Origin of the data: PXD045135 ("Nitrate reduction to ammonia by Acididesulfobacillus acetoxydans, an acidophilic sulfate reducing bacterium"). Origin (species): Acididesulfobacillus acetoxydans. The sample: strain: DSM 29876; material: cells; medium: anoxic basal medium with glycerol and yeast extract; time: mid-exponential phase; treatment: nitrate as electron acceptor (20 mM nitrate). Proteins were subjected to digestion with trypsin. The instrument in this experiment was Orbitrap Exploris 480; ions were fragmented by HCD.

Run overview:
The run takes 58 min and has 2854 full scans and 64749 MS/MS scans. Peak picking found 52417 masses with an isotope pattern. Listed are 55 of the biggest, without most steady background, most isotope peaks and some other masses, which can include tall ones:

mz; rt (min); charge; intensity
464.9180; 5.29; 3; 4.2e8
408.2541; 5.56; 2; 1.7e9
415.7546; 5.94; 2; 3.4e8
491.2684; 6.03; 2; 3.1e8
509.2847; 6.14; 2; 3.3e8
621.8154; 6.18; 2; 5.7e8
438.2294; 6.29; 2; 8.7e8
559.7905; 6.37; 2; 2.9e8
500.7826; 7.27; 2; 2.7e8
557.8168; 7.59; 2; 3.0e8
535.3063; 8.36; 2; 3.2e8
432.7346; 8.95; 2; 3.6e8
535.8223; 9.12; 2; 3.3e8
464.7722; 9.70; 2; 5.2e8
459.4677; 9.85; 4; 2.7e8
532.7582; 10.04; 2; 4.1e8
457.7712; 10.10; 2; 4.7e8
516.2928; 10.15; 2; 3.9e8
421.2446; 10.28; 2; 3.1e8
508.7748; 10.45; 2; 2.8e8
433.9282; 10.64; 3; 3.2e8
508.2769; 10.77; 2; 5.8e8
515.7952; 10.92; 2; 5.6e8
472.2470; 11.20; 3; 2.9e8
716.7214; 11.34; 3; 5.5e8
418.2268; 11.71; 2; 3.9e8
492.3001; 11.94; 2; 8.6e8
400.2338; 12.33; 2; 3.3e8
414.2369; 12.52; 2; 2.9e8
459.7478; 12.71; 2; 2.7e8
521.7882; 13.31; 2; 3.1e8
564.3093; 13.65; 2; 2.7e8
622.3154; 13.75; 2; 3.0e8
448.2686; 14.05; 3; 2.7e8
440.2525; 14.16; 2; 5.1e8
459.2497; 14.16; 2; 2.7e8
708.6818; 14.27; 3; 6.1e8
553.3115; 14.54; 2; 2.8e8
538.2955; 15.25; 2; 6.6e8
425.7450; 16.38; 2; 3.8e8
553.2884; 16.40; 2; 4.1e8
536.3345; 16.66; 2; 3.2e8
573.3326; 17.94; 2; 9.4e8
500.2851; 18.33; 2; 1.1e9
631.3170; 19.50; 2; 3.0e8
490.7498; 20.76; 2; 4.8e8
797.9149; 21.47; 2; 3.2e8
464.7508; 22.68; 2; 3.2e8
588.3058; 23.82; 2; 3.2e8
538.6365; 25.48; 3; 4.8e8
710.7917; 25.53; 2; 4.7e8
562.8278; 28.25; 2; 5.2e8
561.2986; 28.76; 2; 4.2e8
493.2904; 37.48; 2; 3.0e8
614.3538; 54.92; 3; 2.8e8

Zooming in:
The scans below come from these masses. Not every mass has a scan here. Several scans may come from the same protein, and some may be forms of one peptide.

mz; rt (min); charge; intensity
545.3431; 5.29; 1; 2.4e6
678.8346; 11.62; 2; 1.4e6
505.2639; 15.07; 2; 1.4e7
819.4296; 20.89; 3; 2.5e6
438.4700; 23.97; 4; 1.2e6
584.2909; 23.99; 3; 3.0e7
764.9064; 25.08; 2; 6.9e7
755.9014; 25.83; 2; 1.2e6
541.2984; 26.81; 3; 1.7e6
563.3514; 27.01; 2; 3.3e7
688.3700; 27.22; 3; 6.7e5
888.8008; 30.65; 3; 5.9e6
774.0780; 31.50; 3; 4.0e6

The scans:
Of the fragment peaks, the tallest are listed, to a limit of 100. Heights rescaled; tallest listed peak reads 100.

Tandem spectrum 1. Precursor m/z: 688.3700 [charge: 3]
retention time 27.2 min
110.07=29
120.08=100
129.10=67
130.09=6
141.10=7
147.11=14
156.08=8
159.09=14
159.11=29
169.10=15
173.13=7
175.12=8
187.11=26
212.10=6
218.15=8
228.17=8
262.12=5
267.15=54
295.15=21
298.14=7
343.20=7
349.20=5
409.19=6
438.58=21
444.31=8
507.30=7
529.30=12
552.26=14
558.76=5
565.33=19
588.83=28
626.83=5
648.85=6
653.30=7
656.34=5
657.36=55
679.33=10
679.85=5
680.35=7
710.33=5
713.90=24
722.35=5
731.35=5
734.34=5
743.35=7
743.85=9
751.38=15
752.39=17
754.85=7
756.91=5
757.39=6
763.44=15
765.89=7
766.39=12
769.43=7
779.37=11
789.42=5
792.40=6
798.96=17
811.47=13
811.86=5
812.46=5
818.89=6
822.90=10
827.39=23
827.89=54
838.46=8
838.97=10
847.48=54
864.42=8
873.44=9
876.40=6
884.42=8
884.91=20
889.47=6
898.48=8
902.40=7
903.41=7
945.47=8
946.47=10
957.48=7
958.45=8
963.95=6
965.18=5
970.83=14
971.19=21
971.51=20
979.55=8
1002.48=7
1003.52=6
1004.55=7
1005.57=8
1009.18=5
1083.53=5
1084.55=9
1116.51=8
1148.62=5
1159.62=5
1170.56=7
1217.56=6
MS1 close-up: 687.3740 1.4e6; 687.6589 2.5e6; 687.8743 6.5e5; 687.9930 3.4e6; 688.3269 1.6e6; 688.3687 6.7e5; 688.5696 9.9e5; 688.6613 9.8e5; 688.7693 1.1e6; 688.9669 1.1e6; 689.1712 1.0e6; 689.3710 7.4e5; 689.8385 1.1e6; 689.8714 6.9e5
Sequence: VNLHSFLPAWEIEKDHK
Reliability: high, 90%
From: Peptidase M20 (DEACI_2438, A0A8S0X5M1)
Assignments:
* 120.08 = imm F
* 129.10 = y1-H2O
* 267.15 = y2-NH3
* 110.07 = imm H
* 752.39 = y6-NH3
* 159.09 = imm W
* 147.11 = y1
* 811.47 = b7
* 1084.55 = y8
* 898.48 = y7
* 979.55 = b9
* 769.43 = y6
* 680.35 = b6-H2O
* 130.09 = y1-NH3
* 626.83 = y10++
* 656.34 = y5
* 1148.62 = b10-NH3
* 756.91 = y12++

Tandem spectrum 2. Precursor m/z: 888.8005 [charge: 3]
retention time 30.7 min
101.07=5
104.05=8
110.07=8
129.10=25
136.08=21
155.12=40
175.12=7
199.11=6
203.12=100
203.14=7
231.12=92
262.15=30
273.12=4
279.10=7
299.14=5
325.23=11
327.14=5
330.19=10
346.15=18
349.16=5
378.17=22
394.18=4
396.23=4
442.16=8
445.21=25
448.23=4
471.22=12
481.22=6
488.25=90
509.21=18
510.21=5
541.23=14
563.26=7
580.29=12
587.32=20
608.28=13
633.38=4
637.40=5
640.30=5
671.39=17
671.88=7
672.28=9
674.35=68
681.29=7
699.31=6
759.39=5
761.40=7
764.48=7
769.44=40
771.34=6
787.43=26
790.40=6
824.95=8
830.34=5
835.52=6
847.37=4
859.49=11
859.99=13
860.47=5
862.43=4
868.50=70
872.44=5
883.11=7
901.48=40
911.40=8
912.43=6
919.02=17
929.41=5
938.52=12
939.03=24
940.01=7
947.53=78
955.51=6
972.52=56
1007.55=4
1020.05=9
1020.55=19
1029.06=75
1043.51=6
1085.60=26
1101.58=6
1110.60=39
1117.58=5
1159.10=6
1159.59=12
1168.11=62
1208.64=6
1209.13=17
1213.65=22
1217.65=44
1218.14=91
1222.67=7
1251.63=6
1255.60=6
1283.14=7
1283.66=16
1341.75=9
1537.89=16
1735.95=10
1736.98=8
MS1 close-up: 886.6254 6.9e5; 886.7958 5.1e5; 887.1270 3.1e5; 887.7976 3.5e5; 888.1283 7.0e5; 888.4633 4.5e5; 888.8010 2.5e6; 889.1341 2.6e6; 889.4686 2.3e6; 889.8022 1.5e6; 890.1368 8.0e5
Sequence: VMVDYYGTPTPVKQLANLSVPESR
Reliability: very high, 99%
From: Ribosome-recycling factor (frr, A0A8S0WHA8)
Assignments:
* 203.12 = a2
* 231.12 = b2
* 1218.14 = y22++ isotope
* 488.25 = y4
* 947.53 = y18++
* 1029.06 = y19++
* 868.50 = y16++
* 674.35 = y6
* 1168.11 = y21++
* 972.52 = y9
* 1217.65 = y22++
* 901.48 = y8
* 769.44 = y14++
* 1110.60 = y20++
* 262.15 = y2
* 787.43 = y7
* 1085.60 = y10
* 445.21 = b4
* 939.03 = y18-NH3++
* 1213.65 = y11
* 378.17 = internal VDY
* 136.08 = imm Y
* 587.32 = y5
* 1020.55 = y19-NH3++
* 346.15 = internal MVD
* 509.21 = internal MVDY
* 919.02 = y17++
* 1209.13 = y22-NH3++
* 671.39 = y12++
* 1537.89 = y14
* 541.23 = internal VDYY
* 859.99 = y16-NH3++
* 608.28 = b5
* 1159.59 = y21-NH3++
* 471.22 = y4-NH3
* 938.52 = y18-H2O++
* 580.29 = a5
* 859.49 = y16-H2O++
* 325.23 = internal PVK
* 330.19 = b3
* 1020.05 = y19-H2O++
* 1341.75 = y12
* 442.16 = internal DYY
* 911.40 = b8-H2O
* 104.05 = imm M
* 175.12 = y1
* 279.10 = internal DY
* 1159.10 = y21-H2O++
* 790.40 = b14++
* 199.11 = internal TP
* 1101.58 = y20-H2O++
* 1208.64 = y22-H2O++
* 771.34 = b6
* 101.07 = imm Q
* 929.41 = b8
* 327.14 = internal YY
* 637.40 = internal PVKQLA

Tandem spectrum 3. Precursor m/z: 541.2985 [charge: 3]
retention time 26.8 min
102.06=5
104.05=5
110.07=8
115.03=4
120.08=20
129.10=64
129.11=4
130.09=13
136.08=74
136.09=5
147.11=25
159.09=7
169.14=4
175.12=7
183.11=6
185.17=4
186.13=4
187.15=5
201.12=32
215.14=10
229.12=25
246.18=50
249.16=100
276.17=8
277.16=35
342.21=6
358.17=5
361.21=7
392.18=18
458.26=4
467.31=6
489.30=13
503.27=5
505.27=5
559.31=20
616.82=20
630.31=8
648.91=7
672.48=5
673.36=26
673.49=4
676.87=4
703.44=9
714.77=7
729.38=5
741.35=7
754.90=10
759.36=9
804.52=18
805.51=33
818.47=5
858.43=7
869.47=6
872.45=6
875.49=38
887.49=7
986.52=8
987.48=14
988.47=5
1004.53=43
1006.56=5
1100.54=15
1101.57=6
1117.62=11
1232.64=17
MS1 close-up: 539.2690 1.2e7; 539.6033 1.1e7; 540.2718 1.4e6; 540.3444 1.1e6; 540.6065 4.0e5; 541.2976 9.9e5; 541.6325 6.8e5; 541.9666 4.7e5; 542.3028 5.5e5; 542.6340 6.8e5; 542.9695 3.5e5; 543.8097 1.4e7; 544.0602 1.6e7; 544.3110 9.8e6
Sequence: IYLDIEGDTIKDVK
Reliability: very high, 99%
From: NIF system FeS cluster assembly, NifU-like (DEACI_1487, A0A8S0Y335)
Assignments:
* 249.16 = a2
* 136.08 = imm Y
* 129.10 = y1-H2O
* 246.18 = y2
* 1004.53 = y9
* 875.49 = y8
* 277.16 = b2
* 201.12 = internal LD-CO
* 673.36 = y12++
* 229.12 = internal LD
* 147.11 = y1
* 559.31 = y10++
* 616.82 = y11++
* 392.18 = internal YLD
* 1232.64 = y11
* 130.09 = y1-NH3
* 489.30 = y4
* 1117.62 = y10
* 754.90 = y13++
* 215.14 = internal TI
* 703.44 = y6
* 986.52 = y9-H2O
* 361.21 = y3
* 342.21 = internal LDI
* 102.06 = imm E
* 729.38 = b6-H2O
* 187.15 = internal TI-CO
* 818.47 = y7
* 505.27 = b4
* 458.26 = internal DTIK

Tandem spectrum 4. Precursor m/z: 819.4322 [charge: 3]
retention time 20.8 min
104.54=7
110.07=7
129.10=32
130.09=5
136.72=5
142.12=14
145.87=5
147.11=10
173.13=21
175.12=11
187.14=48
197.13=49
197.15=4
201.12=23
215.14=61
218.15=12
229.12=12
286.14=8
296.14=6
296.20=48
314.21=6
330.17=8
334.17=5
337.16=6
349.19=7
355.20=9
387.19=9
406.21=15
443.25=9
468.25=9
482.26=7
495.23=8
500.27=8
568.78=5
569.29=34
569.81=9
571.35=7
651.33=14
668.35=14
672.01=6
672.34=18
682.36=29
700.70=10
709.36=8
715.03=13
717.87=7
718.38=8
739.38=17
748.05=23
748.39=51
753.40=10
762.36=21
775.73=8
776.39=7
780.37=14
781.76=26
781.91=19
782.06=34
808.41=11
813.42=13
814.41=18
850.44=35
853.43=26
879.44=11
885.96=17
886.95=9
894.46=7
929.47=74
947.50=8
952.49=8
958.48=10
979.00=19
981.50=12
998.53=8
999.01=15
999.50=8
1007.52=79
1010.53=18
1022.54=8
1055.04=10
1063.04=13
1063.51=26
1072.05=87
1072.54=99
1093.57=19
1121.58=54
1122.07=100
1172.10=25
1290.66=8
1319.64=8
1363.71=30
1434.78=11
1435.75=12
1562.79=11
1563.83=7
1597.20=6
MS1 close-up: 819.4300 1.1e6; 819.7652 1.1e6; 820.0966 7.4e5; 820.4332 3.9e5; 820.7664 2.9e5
Sequence: ITVEGVSAHGAAPEKGVNAVYGMAK
Reliability: very high, 99%
From: Peptidase M20 (DEACI_2438, A0A8S0X5M1)
Assignments:
* 1072.05 = y22++
* 1007.52 = y21++
* 929.47 = y19++
* 215.14 = b2
* 1121.58 = y23++
* 748.39 = y23+++ isotope
* 197.13 = b2-H2O
* 187.14 = a2
* 296.20 = b3-H2O
* 850.44 = y17++
* 129.10 = y1-H2O
* 1363.71 = y13
* 682.36 = y13++
* 853.43 = y8
* 1063.51 = y22-NH3++
* 1172.10 = y24++
* 748.05 = y23+++
* 201.12 = y2-NH3
* 781.91 = y16++
* 979.00 = y20++
* 1093.57 = b12
* 885.96 = y18++
* 739.38 = y7
* 999.01 = y21-NH3++
* 406.21 = y4
* 651.33 = y6-NH3
* 668.35 = y6
* 1063.04 = y22-H2O++
* 715.03 = y22+++
* 813.42 = p-H2O+++
* 218.15 = y2
* 229.12 = internal VE
* 1562.79 = y16
* 147.11 = y1
* 753.40 = y15++
* 355.20 = internal PEK
* 443.25 = b4
* 1022.54 = b11
* 952.49 = y9
* 709.36 = y14-NH3++
* 500.27 = b5
* 718.38 = y14++ isotope
* 286.14 = internal VEG
* 330.17 = internal TVE
* 1319.64 = b14
* 110.07 = imm H
* 717.87 = y14++
* 482.26 = b5-H2O
* 349.19 = y3
* 894.46 = b9
* 314.21 = b3
* 337.16 = internal AHGA
* 296.14 = internal SAH
* 130.09 = y1-NH3

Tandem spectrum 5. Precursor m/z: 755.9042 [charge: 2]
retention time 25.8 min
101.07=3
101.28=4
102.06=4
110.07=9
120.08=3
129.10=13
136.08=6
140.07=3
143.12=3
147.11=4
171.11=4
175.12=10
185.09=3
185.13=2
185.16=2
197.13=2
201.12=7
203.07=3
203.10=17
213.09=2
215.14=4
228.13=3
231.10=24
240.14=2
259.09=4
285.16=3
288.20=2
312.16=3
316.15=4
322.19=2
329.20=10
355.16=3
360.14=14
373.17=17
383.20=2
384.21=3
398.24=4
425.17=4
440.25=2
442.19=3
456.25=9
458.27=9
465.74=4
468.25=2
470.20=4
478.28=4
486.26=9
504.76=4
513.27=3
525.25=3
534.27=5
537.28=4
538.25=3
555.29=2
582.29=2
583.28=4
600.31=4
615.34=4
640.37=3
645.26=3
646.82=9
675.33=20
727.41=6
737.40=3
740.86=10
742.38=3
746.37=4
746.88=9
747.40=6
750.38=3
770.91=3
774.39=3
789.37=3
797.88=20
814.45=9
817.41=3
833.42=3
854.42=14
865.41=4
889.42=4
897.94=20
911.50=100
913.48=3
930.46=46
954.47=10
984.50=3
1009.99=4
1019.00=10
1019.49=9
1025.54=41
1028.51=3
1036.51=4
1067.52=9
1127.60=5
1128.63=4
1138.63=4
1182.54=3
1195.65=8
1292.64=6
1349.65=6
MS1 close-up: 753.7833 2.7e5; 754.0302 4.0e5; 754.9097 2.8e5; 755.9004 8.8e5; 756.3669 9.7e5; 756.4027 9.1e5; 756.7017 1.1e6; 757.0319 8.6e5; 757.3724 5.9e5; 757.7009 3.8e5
Sequence: SDLGLNPSSD[-18.0106]GVVIR
Reliability: moderate, 70%
Also possible: SDLGLNPSS[-18.0106]DGVVIR (very low, 15%)
These differ only in where the modification sits.
From: Ribosome-recycling factor (frr, A0A8S0WHA8)
Assignments, assuming the first:
* 911.50 = y9
* 1025.54 = y10
* 373.17 = b4
* 175.12 = y1
* 456.25 = y9++
* 458.27 = a5
* 486.26 = b5
* 746.88 = p-H2O++
* 814.45 = y8
* 1195.65 = y12
* 727.41 = y7
* 747.40 = p-NH3++
* 583.28 = b6-NH3
* 600.31 = b6
* 1138.63 = y11
* 316.15 = b3
* 504.76 = y10-NH3++
* 398.24 = internal LGLN
* 285.16 = internal GLN
* 203.07 = b2
* 513.27 = y10++
* 640.37 = y6
* 355.16 = b4-H2O
* 288.20 = y2
* 468.25 = b5-H2O
* 582.29 = b6-H2O

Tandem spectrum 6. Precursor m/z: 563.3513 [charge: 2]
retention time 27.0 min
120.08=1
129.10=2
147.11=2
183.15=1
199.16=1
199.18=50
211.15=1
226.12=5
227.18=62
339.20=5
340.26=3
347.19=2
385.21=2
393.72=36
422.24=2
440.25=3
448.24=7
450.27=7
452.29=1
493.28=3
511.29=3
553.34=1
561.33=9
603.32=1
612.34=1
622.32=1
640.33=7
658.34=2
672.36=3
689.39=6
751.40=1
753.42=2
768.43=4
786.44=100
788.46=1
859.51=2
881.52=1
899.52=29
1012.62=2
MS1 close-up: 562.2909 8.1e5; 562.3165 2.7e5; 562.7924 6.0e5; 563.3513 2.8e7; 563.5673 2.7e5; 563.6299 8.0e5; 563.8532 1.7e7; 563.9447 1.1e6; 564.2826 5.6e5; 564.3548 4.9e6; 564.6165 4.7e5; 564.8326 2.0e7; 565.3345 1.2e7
Sequence: LIIPQLTAEK
Reliability: very high, 99%
From: Ribosome-recycling factor (frr, A0A8S0WHA8)
Assignments:
* 786.44 = y7
* 227.18 = b2
* 199.18 = a2
* 393.72 = y7++
* 899.52 = y8
* 561.33 = y5
* 448.24 = y4
* 450.27 = y8++
* 640.33 = internal PQLTAE
* 689.39 = y6
* 339.20 = internal IPQ
* 226.12 = internal PQ
* 768.43 = y7-H2O
* 511.29 = internal PQLTA
* 340.26 = b3
* 440.25 = internal PQLT
* 672.36 = y6-NH3
* 385.21 = y7-NH3++
* 129.10 = y1-H2O
* 1012.62 = y9
* 347.19 = y3
* 147.11 = y1
* 452.29 = internal IIPQ
* 183.15 = internal IP-CO
* 211.15 = internal IP

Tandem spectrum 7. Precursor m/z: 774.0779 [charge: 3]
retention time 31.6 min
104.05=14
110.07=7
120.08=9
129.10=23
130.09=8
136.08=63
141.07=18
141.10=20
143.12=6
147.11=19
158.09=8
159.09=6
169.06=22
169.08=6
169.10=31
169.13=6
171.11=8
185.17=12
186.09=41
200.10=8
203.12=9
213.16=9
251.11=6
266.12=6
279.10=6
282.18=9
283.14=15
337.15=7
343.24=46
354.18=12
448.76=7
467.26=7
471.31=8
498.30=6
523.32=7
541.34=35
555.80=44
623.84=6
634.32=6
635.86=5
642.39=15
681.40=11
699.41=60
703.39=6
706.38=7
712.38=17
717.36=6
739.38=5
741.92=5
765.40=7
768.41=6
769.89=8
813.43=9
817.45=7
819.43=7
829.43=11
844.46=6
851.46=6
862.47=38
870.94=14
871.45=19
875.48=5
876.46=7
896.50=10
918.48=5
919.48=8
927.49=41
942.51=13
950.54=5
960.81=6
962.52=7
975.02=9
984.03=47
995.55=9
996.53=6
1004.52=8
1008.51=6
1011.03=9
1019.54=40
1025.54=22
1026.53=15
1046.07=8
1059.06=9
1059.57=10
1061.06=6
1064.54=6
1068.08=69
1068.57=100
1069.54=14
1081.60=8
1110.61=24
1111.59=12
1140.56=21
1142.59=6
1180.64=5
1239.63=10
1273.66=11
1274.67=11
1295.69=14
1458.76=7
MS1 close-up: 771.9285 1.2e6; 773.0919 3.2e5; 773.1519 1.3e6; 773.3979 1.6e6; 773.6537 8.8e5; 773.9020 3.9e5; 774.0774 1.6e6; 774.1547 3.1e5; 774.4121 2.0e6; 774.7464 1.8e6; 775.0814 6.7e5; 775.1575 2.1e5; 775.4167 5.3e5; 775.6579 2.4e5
Sequence: ANPALLDRVMVDYYGTPTPVK
Reliability: very high, 99%
From: Ribosome-recycling factor (frr, A0A8S0WHA8)
Assignments:
* 1068.57 = y19++ isotope
* 1068.08 = y19++
* 136.08 = imm Y
* 699.41 = y7
* 984.03 = y17++
* 343.24 = y3
* 927.49 = y16++
* 186.09 = b2
* 1019.54 = y18++
* 862.47 = y8
* 541.34 = y5
* 169.10 = internal PA
* 129.10 = y1-H2O
* 169.06 = b2-NH3
* 1025.54 = y9
* 1140.56 = y10
* 141.10 = internal PA-CO
* 871.45 = y15++ isotope
* 147.11 = y1
* 712.38 = y19+++
* 283.14 = b3
* 642.39 = y6
* 104.05 = imm M
* 1295.69 = b12
* 870.94 = y15++
* 354.18 = b4
* 681.40 = y7-H2O
* 1059.57 = y19-NH3++
* 1239.63 = y11
* 1059.06 = y19-H2O++
* 282.18 = internal PAL
* 975.02 = y17-H2O++
* 813.43 = y14++
* 1011.03 = y18-NH3++
* 158.09 = a2
* 1081.60 = b10
* 130.09 = y1-NH3
* 337.15 = b4-NH3
* 467.26 = b5
* 523.32 = y5-H2O
* 1458.76 = b13
* 768.41 = p-NH3+++
* 251.11 = internal DY-CO
* 851.46 = b8
* 279.10 = internal DY
* 1008.51 = y9-NH3
* 844.46 = y8-H2O
* 266.12 = b3-NH3
* 918.48 = y16-H2O++
* 950.54 = b9
* 1180.64 = b11

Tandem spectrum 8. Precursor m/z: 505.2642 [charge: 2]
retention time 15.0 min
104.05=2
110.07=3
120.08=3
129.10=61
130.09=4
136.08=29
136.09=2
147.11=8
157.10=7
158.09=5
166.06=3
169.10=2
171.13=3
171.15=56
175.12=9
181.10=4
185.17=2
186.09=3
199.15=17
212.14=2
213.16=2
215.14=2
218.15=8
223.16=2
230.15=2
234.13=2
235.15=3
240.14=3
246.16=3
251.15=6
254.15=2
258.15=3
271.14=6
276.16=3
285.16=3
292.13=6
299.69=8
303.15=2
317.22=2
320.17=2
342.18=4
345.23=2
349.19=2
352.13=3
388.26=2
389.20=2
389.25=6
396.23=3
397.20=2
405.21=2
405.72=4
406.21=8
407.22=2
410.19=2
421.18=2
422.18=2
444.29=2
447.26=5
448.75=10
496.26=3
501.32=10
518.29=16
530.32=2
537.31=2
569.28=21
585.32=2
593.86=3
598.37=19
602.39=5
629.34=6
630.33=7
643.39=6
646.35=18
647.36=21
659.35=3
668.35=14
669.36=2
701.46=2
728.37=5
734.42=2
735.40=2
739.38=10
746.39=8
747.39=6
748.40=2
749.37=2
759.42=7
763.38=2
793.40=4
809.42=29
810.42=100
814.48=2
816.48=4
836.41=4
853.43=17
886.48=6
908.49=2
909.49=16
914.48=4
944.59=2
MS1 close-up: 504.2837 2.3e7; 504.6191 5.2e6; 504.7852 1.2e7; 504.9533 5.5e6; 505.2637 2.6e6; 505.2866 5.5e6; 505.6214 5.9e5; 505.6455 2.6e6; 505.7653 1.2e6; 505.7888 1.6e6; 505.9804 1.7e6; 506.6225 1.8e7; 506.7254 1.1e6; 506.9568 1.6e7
Against scan 4, the neutral mass is about 1446.76 Da lighter. The peaks in common include scan 4's y1, y2, y3, y4, y6, y7 and y8.
Sequence: GVNAVYGMAK
Reliability: very high, 99%
From: Peptidase M20 (DEACI_2438, A0A8S0X5M1)
Assignments:
* 129.10 = a2
* 136.08 = imm Y
* 569.28 = y5
* 853.43 = y8
* 668.35 = y6
* 739.38 = y7
* 406.21 = y4
* 147.11 = y1
* 218.15 = y2
* 157.10 = b2
* 271.14 = b3
* 836.41 = y8-NH3
* 130.09 = y1-NH3
* 342.18 = b4
* 496.26 = p-H2O++
* 285.16 = internal VNA
* 352.13 = internal YGM
* 104.05 = imm M
* 349.19 = y3
Probably mixed in: YRPIESPAPGVVAR, 3+, precursor 504.62. Ions: y1 175.12, y2 246.16, y3 345.23, y4 444.29, y5 501.32, y6 598.37, b5 659.35, b6 746.39, b8 914.48

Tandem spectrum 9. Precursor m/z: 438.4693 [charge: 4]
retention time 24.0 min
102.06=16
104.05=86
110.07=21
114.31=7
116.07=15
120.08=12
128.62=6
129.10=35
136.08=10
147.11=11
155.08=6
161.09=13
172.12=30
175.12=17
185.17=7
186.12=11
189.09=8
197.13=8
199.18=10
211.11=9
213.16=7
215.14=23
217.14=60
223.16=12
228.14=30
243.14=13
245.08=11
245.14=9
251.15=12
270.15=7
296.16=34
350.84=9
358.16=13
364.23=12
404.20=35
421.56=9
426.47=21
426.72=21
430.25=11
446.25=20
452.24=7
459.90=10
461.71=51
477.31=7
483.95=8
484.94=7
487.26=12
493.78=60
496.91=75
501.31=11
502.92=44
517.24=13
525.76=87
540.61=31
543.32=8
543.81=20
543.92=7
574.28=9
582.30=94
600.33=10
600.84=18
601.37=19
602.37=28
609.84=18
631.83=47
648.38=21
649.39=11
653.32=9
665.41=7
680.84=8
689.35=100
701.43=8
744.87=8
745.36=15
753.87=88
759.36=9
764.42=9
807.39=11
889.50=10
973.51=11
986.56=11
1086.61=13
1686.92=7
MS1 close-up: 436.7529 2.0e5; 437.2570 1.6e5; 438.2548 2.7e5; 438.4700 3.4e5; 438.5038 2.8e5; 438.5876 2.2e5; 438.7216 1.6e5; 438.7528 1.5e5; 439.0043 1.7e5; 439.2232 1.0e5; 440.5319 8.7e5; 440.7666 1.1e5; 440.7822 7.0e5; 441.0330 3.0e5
Sequence: MIEDVLKDSEERMR
Reliability: very high, 99%
From: Ribosome-recycling factor (frr, A0A8S0WHA8)
Assignments:
* 689.35 = y11++
* 582.30 = y9++
* 753.87 = y12++
* 525.76 = y8++
* 104.05 = imm M
* 217.14 = a2
* 461.71 = y7++
* 631.83 = y10++
* 502.92 = y12+++
* 404.20 = y6++
* 296.16 = y4++
* 540.61 = y13+++
* 215.14 = internal IE-CO
* 175.12 = y1
* 102.06 = imm E
* 745.36 = y12-NH3++
* 517.24 = y8-NH3++
* 243.14 = internal IE
* 358.16 = internal IED
* 245.08 = internal ED
* 807.39 = y6
* 459.90 = y11+++
* 350.84 = y8+++
* 421.56 = y10+++
* 245.14 = b2
* 574.28 = y4-NH3
* 744.87 = y12-H2O++
* 680.84 = y11-NH3++
* 185.17 = internal VL-CO
* 213.16 = internal VL

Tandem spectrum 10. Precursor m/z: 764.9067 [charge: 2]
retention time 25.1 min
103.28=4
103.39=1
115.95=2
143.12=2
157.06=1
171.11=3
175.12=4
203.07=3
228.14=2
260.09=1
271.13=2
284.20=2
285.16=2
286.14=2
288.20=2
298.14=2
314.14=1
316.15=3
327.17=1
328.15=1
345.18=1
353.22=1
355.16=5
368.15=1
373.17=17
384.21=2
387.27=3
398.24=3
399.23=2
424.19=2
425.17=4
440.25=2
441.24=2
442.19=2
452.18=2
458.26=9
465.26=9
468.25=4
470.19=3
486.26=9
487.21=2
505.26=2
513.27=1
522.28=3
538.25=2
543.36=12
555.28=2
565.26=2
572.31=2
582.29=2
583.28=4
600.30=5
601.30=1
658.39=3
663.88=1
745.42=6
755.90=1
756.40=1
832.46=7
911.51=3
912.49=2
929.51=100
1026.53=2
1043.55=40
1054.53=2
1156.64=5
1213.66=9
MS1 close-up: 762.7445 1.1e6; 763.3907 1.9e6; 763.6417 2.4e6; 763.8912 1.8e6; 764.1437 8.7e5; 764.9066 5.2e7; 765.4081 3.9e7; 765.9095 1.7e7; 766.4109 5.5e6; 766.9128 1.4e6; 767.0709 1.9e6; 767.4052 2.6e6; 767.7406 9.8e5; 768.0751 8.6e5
Sequence: SDLGLNPSSDGVVIR
Reliability: very high, 99%
From: Ribosome-recycling factor (frr, A0A8S0WHA8)
Assignments:
* 929.51 = y9
* 1043.55 = y10
* 373.17 = b4
* 543.36 = y5
* 486.26 = b5
* 458.26 = a5
* 1213.66 = y12
* 465.26 = y9++
* 832.46 = y8
* 745.42 = y7
* 355.16 = b4-H2O
* 1156.64 = y11
* 600.30 = b6
* 175.12 = y1
* 468.25 = b5-H2O
* 583.28 = b6-NH3
* 522.28 = y10++
* 203.07 = b2
* 171.11 = internal LG
* 316.15 = b3
* 387.27 = y3
* 658.39 = y6
* 398.24 = internal LGLN
* 285.16 = internal GLN
* 288.20 = y2
* 582.29 = b6-H2O
* 1026.53 = y10-NH3
* 143.12 = internal LG-CO
* 228.14 = internal LN
* 286.14 = internal DLG
* 284.20 = internal LGL
* 298.14 = b3-H2O
* 572.31 = a6
* 756.40 = p-NH3++
* 663.88 = y13++
* 345.18 = a4
* 755.90 = p-H2O++
* 513.27 = y10-H2O++
* 260.09 = internal SDG

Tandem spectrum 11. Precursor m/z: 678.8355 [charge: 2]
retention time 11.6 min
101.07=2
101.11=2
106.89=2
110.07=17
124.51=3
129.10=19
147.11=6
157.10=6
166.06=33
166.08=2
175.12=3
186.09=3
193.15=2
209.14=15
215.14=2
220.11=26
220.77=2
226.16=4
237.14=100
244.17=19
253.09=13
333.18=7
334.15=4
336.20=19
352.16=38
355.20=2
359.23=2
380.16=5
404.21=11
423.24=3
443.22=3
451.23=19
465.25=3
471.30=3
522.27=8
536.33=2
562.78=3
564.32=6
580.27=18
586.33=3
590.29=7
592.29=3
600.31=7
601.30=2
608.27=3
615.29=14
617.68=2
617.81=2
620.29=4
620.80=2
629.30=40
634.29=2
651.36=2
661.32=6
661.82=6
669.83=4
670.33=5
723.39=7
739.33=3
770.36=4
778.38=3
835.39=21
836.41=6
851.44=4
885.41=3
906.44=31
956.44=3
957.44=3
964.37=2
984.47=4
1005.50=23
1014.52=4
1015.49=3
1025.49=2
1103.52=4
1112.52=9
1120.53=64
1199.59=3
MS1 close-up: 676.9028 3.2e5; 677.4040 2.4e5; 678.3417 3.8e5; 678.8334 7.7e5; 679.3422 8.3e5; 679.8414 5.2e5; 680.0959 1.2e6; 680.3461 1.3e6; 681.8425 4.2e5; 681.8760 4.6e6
Sequence: VHDVAGTSWAGEK
Reliability: very high, 99%
From: Peptidase M20 (DEACI_2438, A0A8S0X5M1)
Assignments:
* 237.14 = b2
* 1120.53 = y11
* 629.30 = y12++
* 352.16 = b3
* 906.44 = y9
* 1005.50 = y10
* 835.39 = y8
* 129.10 = y1-H2O
* 451.23 = b4
* 110.07 = imm H
* 209.14 = a2
* 253.09 = internal HD
* 404.21 = y4
* 522.27 = b5
* 333.18 = y3
* 590.29 = y5
* 147.11 = y1
* 670.33 = p-H2O++ isotope
* 620.29 = y12-H2O++
* 669.83 = p-H2O++
* 334.15 = b3-H2O
* 1103.52 = y11-NH3
* 778.38 = y7
* 101.11 = imm K

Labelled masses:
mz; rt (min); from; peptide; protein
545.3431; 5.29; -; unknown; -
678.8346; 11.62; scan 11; VHDVAGTSWAGEK; Peptidase M20 (A0A8S0X5M1)
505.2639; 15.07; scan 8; GVNAVYGMAK; Peptidase M20 (A0A8S0X5M1)
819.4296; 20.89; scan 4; ITVEGVSAHGAAPEKGVNAVYGMAK; Peptidase M20 (A0A8S0X5M1)
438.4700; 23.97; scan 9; MIEDVLKDSEERMR; frr
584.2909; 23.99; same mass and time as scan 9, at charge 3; MIEDVLKDSEERMR; frr
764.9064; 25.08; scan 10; SDLGLNPSSDGVVIR; frr
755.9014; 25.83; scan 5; SDLGLNPSSD[-18.0106]GVVIR (site uncertain); frr
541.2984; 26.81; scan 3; IYLDIEGDTIKDVK; NIF system FeS cluster assembly, NifU-like (A0A8S0Y335)
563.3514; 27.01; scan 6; LIIPQLTAEK; frr
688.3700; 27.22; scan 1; VNLHSFLPAWEIEKDHK; Peptidase M20 (A0A8S0X5M1)
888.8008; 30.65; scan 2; VMVDYYGTPTPVKQLANLSVPESR; frr
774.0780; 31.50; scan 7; ANPALLDRVMVDYYGTPTPVK; frr

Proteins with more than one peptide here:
- Scans 1, 4, 8 and 11: 4 peptides of Peptidase M20 (DEACI_2438, A0A8S0X5M1). These scans cover residues 187-211 and 286-315 of its 392 residues.
- Scans 2, 5, 6, 7, 9 and 10: 5 peptides of Ribosome-recycling factor (frr, A0A8S0WHA8). These scans cover residues 1-14, 32-63 and 85-109 of its 185 residues.